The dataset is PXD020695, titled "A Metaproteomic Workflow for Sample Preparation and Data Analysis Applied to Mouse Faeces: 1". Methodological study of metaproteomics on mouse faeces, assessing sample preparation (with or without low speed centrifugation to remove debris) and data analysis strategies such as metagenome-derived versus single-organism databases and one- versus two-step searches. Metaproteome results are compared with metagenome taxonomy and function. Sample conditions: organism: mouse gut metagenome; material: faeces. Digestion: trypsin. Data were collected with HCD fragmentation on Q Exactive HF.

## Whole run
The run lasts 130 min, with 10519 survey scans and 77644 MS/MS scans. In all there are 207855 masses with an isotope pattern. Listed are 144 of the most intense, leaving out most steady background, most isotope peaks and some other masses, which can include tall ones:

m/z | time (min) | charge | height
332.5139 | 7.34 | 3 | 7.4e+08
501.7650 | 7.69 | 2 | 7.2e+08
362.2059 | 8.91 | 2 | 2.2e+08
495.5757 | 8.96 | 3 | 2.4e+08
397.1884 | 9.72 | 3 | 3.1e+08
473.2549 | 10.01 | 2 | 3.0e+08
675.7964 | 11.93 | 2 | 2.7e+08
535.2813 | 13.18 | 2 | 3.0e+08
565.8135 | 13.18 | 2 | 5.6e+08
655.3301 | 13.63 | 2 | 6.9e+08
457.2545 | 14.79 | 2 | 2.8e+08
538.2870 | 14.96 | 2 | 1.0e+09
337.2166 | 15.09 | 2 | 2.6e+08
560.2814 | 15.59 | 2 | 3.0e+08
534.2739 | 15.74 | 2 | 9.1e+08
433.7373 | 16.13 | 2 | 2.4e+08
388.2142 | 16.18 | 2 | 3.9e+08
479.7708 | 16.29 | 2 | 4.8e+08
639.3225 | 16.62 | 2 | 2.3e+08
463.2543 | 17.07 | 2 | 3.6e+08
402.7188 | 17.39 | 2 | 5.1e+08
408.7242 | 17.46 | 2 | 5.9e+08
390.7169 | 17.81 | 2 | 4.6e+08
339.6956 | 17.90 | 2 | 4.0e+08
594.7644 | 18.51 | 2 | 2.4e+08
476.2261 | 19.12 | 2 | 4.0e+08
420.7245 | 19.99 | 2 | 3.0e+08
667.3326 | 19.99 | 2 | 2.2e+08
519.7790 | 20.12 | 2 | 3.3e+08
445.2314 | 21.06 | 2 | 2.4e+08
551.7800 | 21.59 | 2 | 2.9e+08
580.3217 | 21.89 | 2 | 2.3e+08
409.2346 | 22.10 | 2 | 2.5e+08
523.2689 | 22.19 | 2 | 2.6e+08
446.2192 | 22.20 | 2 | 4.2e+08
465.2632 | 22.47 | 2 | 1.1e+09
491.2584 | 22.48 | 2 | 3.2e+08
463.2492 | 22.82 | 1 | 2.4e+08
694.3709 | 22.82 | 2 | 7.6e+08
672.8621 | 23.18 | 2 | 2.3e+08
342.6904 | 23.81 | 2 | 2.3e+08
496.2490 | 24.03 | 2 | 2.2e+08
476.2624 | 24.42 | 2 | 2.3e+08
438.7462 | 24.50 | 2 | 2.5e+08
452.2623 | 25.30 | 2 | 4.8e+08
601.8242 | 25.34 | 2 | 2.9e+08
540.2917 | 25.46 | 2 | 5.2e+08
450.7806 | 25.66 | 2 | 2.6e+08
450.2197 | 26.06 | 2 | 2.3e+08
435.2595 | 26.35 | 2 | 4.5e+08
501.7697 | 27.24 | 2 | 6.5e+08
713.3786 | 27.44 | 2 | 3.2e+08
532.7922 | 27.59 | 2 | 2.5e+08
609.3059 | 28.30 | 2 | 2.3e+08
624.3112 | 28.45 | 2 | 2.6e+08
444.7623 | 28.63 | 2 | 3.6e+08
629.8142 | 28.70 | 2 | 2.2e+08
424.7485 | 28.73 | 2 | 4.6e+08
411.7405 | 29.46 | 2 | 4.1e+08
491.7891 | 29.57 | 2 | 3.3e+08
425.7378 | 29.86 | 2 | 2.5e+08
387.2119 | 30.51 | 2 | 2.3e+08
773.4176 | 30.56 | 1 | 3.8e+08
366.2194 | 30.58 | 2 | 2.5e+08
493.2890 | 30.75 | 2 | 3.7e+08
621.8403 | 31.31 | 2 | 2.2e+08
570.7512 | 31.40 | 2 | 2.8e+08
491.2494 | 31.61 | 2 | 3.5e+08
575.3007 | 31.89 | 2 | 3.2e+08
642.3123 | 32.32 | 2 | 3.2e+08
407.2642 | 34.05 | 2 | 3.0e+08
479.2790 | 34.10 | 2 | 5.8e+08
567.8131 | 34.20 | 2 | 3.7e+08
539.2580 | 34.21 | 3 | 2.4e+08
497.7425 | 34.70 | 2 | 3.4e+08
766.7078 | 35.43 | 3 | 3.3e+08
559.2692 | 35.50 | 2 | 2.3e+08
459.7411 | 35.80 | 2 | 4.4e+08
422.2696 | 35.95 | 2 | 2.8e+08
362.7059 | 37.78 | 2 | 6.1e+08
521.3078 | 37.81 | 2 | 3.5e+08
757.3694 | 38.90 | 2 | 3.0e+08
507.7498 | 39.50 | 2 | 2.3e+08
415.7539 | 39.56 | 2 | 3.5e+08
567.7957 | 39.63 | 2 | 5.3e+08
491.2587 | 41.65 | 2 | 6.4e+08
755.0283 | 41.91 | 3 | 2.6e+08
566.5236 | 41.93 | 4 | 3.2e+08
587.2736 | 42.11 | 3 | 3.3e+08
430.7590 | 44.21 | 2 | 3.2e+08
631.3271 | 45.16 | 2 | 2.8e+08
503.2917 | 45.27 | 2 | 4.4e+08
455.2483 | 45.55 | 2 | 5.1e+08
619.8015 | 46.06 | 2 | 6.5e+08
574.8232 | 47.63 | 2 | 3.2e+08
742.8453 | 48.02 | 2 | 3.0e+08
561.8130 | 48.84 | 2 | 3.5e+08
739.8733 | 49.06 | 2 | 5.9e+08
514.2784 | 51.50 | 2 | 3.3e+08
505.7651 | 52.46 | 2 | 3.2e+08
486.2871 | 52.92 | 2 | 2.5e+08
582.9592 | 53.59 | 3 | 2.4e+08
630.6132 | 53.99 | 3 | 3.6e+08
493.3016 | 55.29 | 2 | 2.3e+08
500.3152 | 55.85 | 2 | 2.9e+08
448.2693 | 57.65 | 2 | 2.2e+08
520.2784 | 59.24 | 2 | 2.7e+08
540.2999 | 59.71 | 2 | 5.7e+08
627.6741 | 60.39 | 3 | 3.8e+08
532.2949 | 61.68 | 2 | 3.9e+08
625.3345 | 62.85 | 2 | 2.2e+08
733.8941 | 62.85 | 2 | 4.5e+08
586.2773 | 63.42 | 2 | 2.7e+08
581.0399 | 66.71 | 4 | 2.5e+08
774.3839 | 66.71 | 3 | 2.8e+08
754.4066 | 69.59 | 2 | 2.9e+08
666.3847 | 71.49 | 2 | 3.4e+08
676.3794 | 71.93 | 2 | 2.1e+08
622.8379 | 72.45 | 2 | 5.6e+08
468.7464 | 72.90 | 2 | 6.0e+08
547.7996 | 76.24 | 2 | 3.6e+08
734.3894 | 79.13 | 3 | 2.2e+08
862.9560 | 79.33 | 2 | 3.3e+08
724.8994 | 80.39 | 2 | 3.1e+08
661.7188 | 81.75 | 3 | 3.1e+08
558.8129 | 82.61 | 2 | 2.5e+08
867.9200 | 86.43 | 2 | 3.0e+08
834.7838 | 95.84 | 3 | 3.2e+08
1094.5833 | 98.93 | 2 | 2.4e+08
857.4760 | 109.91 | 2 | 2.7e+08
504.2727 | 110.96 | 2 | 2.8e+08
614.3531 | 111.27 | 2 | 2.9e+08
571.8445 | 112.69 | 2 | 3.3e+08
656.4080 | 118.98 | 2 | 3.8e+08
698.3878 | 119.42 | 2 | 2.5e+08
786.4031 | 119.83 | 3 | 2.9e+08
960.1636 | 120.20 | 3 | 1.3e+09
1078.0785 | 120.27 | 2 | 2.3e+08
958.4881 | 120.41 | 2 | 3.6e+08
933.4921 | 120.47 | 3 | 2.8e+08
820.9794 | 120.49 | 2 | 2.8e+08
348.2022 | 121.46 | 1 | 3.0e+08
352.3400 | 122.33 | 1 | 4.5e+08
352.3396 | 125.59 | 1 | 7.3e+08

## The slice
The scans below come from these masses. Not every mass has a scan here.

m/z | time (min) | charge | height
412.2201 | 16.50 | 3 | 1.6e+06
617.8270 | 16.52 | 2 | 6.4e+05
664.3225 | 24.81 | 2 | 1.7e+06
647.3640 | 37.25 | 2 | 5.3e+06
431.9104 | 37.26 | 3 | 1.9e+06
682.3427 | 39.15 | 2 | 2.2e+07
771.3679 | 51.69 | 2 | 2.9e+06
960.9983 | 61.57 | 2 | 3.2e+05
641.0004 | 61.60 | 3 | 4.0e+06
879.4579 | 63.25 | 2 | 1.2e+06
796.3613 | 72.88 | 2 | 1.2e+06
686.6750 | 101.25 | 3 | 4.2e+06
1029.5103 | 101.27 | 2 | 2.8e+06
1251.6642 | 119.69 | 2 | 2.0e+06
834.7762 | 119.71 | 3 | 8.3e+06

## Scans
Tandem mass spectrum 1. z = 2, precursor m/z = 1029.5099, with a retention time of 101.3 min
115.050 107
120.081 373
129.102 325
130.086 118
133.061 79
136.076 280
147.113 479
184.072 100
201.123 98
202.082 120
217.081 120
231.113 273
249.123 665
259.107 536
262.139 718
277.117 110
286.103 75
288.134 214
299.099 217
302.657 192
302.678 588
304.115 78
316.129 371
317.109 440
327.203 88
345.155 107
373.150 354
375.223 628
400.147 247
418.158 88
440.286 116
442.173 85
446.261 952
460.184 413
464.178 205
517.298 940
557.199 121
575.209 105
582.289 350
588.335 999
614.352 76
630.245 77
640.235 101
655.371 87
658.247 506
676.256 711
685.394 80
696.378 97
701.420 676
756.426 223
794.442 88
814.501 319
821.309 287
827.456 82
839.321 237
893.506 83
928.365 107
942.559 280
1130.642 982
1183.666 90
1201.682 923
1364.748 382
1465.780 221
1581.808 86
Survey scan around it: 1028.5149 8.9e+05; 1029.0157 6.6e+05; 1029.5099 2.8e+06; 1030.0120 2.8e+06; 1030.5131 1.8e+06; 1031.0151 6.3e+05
Candidate peptides:
- EFGGSDTYATSQILAAAIN(deam)K, 99%
Assigned peaks: y1 147.113, y2 262.139, y3 375.223, y4 446.261, y5 517.298, y6 588.335, y7 701.420, y8 814.501, y9 942.559, y11 1130.642, y12 1201.682, y13 1364.748, y14 1465.780, b2 277.117, b9 928.365, y1-H2O 129.102, y1-NH3 130.086, y12-H2O 1183.666, b2-H2O 259.107, b3-H2O 316.129, b4-H2O 373.150, b5-H2O 460.184, b6-H2O 575.209, b7-H2O 676.256, b8-H2O 839.321, a2 249.123, int GG 115.050, int GGS-H2O 184.072, int GGS 202.082, int DT 217.081, int SDT-H2O 286.103, int SDT 304.115, int GGSD 317.109, int LAAA 327.203, imm F 120.081, imm Y 136.076

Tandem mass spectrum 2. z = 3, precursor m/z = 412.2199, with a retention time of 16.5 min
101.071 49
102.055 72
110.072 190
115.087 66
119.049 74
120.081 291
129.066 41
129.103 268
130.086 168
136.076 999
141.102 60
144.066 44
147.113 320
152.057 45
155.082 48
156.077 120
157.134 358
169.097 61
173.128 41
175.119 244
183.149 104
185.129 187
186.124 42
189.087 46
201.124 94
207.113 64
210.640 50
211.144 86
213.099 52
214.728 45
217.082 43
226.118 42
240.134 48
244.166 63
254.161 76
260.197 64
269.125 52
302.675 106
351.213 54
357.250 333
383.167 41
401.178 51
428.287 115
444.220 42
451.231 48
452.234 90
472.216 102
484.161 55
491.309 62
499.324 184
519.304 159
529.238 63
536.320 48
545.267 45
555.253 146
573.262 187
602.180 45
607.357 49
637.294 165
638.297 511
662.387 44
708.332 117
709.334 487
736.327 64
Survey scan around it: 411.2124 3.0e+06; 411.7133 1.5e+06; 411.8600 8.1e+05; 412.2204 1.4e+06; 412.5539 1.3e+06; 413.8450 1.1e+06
Candidate peptides:
- ERDATYAAPLK, 99%
Assigned peaks: y1 147.113, y2 260.197, y3 357.250, y4 428.287, y5 499.324, y6 662.387, b3 401.178, b4 472.216, b5 573.262, b6 736.327, y1-H2O 129.103, y1-NH3 130.086, b2-NH3 269.125, b3-H2O 383.167, b5-H2O 555.253, a1 102.055, a4 444.220, a5 545.267, a6 708.332, int AAP 240.134, imm Y 136.076

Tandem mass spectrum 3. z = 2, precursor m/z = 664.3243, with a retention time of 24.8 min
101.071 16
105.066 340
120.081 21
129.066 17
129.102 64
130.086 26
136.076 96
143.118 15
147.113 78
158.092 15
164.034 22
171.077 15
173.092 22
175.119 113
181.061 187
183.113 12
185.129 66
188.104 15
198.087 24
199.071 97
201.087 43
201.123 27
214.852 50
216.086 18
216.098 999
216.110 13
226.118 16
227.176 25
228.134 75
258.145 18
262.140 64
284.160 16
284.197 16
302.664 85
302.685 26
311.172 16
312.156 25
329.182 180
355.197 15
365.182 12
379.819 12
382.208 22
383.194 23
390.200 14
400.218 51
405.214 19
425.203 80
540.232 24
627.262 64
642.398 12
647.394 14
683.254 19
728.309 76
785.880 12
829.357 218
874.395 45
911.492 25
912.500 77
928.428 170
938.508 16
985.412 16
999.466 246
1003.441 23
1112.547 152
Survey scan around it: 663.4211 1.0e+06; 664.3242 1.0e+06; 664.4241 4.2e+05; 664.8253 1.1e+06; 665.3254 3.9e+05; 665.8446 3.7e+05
Candidate peptides:
- SQIAVTTSDYDK, 75%
Assigned peaks: y1 147.113, y2 262.140, y3 425.203, y4 540.232, y5 627.262, y6 728.309, y7 829.357, y8 928.428, y9 999.466, y10 1112.547, b2 216.098, b3 329.182, b4 400.218, y1-H2O 129.102, y1-NH3 130.086, b2-H2O 198.087, b2-NH3 199.071, b3-H2O 311.172, b3-NH3 312.156, b4-H2O 382.208, b4-NH3 383.194, a2 188.104, int VT-H2O 183.113, int IA 185.129, int VT 201.123, int IAV 284.197, imm Q 101.071, imm Y 136.076

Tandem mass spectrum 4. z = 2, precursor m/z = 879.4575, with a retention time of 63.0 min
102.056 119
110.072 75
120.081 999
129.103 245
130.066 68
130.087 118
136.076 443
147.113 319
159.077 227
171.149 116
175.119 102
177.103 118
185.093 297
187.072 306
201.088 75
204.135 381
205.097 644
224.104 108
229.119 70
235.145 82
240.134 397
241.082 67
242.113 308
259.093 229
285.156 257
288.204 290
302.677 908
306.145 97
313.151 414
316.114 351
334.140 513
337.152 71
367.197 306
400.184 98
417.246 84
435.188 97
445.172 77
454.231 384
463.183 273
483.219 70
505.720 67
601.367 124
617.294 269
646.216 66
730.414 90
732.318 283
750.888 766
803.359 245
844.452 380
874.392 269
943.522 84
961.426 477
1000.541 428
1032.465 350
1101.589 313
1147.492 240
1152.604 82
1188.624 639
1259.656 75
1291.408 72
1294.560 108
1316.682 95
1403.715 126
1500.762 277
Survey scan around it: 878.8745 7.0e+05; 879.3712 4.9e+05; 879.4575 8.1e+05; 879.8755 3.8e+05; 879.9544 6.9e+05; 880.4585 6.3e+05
Candidate peptides:
- ASVPSGASTGVNEALELR, 99%
Assigned peaks: y1 175.119, y2 288.204, y3 417.246, y5 601.367, y6 730.414, y7 844.452, y8 943.522, y9 1000.541, y10 1101.589, y11 1188.624, y12 1259.656, y13 1316.682, y14 1403.715, y15 1500.762, y15++ 750.888, b2 159.077, b3-H2O 240.134, int PSG-H2O 224.104, int PSG 242.113, int PSGA 313.151, int GVNE 400.184, imm E 102.056

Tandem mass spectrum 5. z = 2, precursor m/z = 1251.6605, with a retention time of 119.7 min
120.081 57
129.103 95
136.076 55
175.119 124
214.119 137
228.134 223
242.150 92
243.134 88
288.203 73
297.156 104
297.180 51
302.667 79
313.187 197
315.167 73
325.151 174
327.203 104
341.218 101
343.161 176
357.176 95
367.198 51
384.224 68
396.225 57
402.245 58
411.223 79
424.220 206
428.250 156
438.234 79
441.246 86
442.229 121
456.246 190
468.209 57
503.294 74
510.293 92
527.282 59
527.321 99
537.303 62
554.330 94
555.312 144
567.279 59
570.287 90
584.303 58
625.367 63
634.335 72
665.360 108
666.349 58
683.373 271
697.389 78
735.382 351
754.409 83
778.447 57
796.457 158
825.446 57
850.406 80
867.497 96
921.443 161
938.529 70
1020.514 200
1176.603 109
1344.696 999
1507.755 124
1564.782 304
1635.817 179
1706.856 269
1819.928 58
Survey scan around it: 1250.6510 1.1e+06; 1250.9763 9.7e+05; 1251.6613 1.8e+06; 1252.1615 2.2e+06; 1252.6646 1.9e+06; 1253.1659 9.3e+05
Candidate peptides:
- LEGGVVQIAAGYPAGVVADTMTNLR, 99%
Assigned peaks: y1 175.119, y2 288.203, y3 402.245, y4 503.294, y5 634.335, y6 735.382, y7 850.406, y8 921.443, y9 1020.514, y11 1176.603, y13 1344.696, y14 1507.755, y15 1564.782, y16 1635.817, y17 1706.856, y18 1819.928, b2 243.134, b4 357.176, b5 456.246, b6 555.312, b7 683.373, b8 796.457, b9 867.497, b10 938.529, b5-H2O 438.234, b6-H2O 537.303, b7-H2O 665.360, b7-NH3 666.349, b8-H2O 778.447, a5 428.250, a6 527.321, int GGV 214.119, int VQ 228.134, int QI 242.150, int QIA 313.187, int VVQ 327.203, int VQI 341.218, int EGGV 343.161, int GVVQ 384.224, imm Y 136.076

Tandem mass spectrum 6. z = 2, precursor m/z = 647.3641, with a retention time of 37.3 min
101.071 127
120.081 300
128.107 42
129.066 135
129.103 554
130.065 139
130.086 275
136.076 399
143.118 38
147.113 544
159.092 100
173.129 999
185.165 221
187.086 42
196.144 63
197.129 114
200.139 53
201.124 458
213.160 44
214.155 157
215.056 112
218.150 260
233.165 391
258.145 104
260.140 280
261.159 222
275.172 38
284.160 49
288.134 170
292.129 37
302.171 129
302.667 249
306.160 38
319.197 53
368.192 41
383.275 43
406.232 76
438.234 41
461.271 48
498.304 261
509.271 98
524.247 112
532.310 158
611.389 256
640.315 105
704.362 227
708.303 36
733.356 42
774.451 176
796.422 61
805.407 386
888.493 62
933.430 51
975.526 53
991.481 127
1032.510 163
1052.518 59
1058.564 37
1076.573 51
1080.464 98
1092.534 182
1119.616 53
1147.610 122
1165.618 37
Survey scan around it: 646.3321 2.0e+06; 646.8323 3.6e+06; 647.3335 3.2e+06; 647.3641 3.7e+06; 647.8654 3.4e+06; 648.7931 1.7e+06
Candidate peptides:
- RLIDIYNSTAK, 99%
Assigned peaks: y1 147.113, y2 218.150, y3 319.197, y4 406.232, y7 796.422, b3 383.275, b4 498.304, b5 611.389, b6 774.451, b7 888.493, b8 975.526, b9 1076.573, b10 1147.610, y1-H2O 129.103, y1-NH3 130.086, y2-H2O 200.139, y2-NH3 201.124, y3-NH3 302.171, b9-H2O 1058.564, a10 1119.616, imm Y 136.076

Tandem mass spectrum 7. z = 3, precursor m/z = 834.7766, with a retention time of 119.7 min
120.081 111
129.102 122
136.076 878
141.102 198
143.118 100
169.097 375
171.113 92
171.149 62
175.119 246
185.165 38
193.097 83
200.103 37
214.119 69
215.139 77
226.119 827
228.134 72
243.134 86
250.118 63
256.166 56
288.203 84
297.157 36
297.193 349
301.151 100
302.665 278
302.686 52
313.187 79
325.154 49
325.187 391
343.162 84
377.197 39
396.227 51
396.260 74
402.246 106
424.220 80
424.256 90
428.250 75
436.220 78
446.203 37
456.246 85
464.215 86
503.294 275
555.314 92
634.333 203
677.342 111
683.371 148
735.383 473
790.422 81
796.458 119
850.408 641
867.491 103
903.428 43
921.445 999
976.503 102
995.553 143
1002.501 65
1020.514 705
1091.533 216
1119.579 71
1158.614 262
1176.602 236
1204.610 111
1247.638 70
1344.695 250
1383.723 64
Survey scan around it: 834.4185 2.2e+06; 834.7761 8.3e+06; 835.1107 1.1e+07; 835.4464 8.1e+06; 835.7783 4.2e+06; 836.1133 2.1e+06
The same neutral mass as scan 5, at another charge and at about the same time. Shared peaks include that scan's y4, y5, y6, y7, y8, y9, y11 and y13.
Candidate peptides:
- LEGGVVQIAAGYPAGVVADTMTNLR, 99%
Assigned peaks: y1 175.119, y2 288.203, y3 402.246, y4 503.294, y5 634.333, y6 735.383, y7 850.408, y8 921.445, y9 1020.514, y10 1119.579, y11 1176.602, y12 1247.638, y13 1344.695, b2 243.134, b5 456.246, b6 555.314, b7 683.371, b8 796.458, b9 867.491, b11 995.553, b12 1158.614, b15 1383.723, y8-H2O 903.428, y9-H2O 1002.501, a2 215.139, a5 428.250, int PA-CO 141.102, int VA-CO 143.118, int PA 169.097, int VA 171.113, int AAG 200.103, int GGV 214.119, int PAG 226.119, int VQ 228.134, int GVV 256.166, int QIA 313.187, int PAGV 325.187, int EGGV 343.162, int PAGVV 424.256, imm Y 136.076
Probable second peptide in the scan: VSNYIDWINSVMAR [z=2] - b3 301.151, y3 377.197, b4 464.215, y6 677.342, y7 790.422, y8 976.503, y9 1091.533, y10 1204.610

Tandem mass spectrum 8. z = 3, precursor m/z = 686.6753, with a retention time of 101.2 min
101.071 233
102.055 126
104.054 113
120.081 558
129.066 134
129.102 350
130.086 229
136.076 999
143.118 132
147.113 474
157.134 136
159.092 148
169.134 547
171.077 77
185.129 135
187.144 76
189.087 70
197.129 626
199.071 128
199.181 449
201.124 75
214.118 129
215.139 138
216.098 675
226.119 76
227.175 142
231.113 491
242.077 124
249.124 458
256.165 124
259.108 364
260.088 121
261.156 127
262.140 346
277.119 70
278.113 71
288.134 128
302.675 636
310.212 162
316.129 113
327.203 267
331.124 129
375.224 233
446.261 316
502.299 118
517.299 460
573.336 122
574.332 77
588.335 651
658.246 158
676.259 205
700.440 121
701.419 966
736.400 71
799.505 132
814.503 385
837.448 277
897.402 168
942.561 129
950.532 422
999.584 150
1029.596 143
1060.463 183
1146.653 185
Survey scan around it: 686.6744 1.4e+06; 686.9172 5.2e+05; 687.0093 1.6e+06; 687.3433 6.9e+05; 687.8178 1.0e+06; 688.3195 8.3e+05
Same neutral mass as scan 1, at another charge and at about the same time. The peaks in common include scan 1's y2, y3, y4, y5, y6, y7, y8 and y9.
Candidate peptides:
- EFGGSDTYATSQILAAAIN(deam)K, 98%
Assigned peaks: y1 147.113, y2 262.140, y3 375.224, y4 446.261, y5 517.299, y6 588.335, y7 701.419, y8 814.503, y9 942.561, y10 1029.596, b2 277.119, y1-H2O 129.102, y1-NH3 130.086, b2-H2O 259.108, b3-H2O 316.129, b7-H2O 676.259, a1 102.055, a2 249.124, int LA-CO 157.134, int TS-H2O 171.077, int LA 185.129, int TS 189.087, int IL-CO 199.181, int AAA 214.118, int SQ 216.098, int IL 227.175, int GSD-H2O 242.077, int LAA 256.165, int GSD 260.088, int LAAA 327.203, imm Q 101.071, imm F 120.081, imm Y 136.076

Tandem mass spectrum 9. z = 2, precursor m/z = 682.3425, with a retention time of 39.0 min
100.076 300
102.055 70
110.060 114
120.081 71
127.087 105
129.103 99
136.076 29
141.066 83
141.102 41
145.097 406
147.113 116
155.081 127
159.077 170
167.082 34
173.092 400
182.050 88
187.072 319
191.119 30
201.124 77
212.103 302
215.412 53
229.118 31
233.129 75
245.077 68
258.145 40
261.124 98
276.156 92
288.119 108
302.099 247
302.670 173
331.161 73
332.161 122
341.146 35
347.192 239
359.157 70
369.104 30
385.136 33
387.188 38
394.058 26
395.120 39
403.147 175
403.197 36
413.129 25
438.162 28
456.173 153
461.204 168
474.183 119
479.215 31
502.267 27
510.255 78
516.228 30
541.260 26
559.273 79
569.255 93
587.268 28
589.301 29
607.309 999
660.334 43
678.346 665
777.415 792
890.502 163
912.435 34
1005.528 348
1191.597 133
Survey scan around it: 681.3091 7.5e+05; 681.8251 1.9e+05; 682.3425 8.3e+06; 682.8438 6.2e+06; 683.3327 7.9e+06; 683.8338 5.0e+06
Candidate peptides:
- ATGEDIVAPYAEK, 99%
Assigned peaks: y1 147.113, y2 276.156, y3 347.192, y4 510.255, y5 607.309, y6 678.346, y7 777.415, y8 890.502, y9 1005.528, y11 1191.597, b2 173.092, b4 359.157, b5 474.183, b6 587.268, y1-H2O 129.103, y2-H2O 258.145, y5-H2O 589.301, y6-H2O 660.334, y6-NH3++ 331.161, y10-NH3++ 559.273, b2-H2O 155.081, b3-H2O 212.103, b4-H2O 341.146, b5-H2O 456.173, b6-H2O 569.255, a2 145.097, int TG-H2O 141.066, int TG 159.077, int GE 187.072, int DI-CO 201.124, int DI 229.118, int PY-CO 233.129, int ED 245.077, int PY 261.124, int TGE 288.119, int GED 302.099, int APY 332.161, int TGED 403.147, int APYA 403.197, int PYAE 461.204, imm E 102.055, imm Y 136.076

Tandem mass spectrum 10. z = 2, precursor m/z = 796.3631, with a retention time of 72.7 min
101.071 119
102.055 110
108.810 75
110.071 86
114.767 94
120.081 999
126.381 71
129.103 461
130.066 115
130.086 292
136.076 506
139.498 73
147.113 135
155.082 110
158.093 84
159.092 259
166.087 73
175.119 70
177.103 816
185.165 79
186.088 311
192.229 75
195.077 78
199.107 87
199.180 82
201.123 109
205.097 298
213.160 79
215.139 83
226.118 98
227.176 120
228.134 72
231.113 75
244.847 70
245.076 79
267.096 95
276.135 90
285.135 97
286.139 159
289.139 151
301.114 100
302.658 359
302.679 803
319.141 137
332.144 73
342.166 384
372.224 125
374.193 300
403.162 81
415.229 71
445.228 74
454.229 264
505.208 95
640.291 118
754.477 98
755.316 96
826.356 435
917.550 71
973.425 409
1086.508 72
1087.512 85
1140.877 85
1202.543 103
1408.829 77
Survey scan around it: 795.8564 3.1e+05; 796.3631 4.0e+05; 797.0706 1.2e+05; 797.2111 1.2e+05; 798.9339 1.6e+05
Candidate peptides:
- GFNADLFADGESGYK via the M+1 peak, 99%
Assigned peaks: y1 147.113, y4 454.229, y6 640.291, y7 755.316, y8 826.356, y9 973.425, y10 1086.508, b2 205.097, b3 319.141, b5 505.208, y1-H2O 129.103, y1-NH3 130.086, a2 177.103, int NA-CO 158.093, int NA 186.088, int NAD 301.114, imm E 102.055, imm F 120.081, imm Y 136.076, y10 isotope 1087.512

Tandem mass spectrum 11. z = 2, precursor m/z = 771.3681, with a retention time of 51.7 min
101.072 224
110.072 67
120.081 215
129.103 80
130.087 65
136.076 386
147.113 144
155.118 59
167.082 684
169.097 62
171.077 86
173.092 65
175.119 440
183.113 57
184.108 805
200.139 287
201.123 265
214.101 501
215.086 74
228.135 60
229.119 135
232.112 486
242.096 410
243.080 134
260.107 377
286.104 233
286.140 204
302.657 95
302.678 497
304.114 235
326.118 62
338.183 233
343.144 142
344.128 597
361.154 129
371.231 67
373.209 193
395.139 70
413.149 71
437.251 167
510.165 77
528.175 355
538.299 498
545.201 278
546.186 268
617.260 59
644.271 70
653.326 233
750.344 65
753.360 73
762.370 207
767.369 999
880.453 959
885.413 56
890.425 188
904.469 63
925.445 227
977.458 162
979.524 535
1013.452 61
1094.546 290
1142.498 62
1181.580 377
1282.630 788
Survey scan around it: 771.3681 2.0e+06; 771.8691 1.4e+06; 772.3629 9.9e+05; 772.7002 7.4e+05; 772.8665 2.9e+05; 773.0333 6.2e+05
Candidate peptides:
- QMTSDVINDTVYR, 99%
Assigned peaks: y1 175.119, y2 338.183, y3 437.251, y4 538.299, y5 653.326, y6 767.369, y7 880.453, y8 979.524, y9 1094.546, y10 1181.580, y11 1282.630, b2 260.107, b3 361.154, y6-NH3 750.344, b2-H2O 242.096, b2-NH3 243.080, b3-H2O 343.144, b3-NH3 344.128, b5-H2O 545.201, b5-NH3 546.186, b6-H2O 644.271, a1 101.072, a2 232.112, int TV-H2O 183.113, int IN-CO 200.139, int TV 201.123, int IN 228.135, int TSD-H2O 286.104, int TSD 304.114, imm Y 136.076

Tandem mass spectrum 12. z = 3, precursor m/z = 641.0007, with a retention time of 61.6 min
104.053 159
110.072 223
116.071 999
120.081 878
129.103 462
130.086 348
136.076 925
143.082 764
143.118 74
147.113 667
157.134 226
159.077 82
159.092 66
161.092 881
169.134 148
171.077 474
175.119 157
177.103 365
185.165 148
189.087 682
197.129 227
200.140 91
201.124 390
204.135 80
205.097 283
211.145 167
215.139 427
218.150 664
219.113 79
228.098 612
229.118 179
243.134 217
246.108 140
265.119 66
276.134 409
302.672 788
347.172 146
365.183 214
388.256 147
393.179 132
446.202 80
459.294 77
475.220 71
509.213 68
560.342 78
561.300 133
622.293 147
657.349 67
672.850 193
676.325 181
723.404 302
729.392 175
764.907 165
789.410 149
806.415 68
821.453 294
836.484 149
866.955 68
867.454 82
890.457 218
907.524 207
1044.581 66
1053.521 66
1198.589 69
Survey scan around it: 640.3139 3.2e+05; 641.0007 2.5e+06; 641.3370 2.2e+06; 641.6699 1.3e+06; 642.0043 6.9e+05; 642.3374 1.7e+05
Candidate peptides:
- STGFAIGQDHAIYTAGIAK, 99%
Assigned peaks: y1 147.113, y2 218.150, y4 388.256, y5 459.294, y6 560.342, y7 723.404, y8 836.484, y9 907.524, y10 1044.581, y13++ 672.850, y14++ 729.392, y15++ 764.907, y17++ 866.955, b2 189.087, b3 246.108, b4 393.179, b12 1198.589, y1-H2O 129.103, y1-NH3 130.086, y2-H2O 200.140, y2-NH3 201.124, b2-H2O 171.077, b3-H2O 228.098, b5-H2O 446.202, a2 161.092, a4 365.183, int TG 159.077, int GF-CO 177.103, int GF 205.097, int FA 219.113, int YT 265.119, int GFA 276.134, imm H 110.072, imm F 120.081, imm Y 136.076, y17++ isotope 867.454

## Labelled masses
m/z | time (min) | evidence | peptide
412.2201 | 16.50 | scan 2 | ERDATYAAPLK
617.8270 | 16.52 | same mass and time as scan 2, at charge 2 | ERDATYAAPLK
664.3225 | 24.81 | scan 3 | SQIAVTTSDYDK (uncertain)
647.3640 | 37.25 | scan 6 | RLIDIYNSTAK
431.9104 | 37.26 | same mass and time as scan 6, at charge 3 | RLIDIYNSTAK
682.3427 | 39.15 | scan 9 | ATGEDIVAPYAEK
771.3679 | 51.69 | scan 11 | QMTSDVINDTVYR
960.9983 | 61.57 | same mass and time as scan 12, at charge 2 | STGFAIGQDHAIYTAGIAK
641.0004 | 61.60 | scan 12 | STGFAIGQDHAIYTAGIAK
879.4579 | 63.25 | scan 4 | ASVPSGASTGVNEALELR
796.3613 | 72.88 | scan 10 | GFNADLFADGESGYK via the M+1 peak
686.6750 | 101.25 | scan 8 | EFGGSDTYATSQILAAAIN(deam)K
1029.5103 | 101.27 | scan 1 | EFGGSDTYATSQILAAAIN(deam)K
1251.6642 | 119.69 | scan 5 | LEGGVVQIAAGYPAGVVADTMTNLR
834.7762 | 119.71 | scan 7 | LEGGVVQIAAGYPAGVVADTMTNLR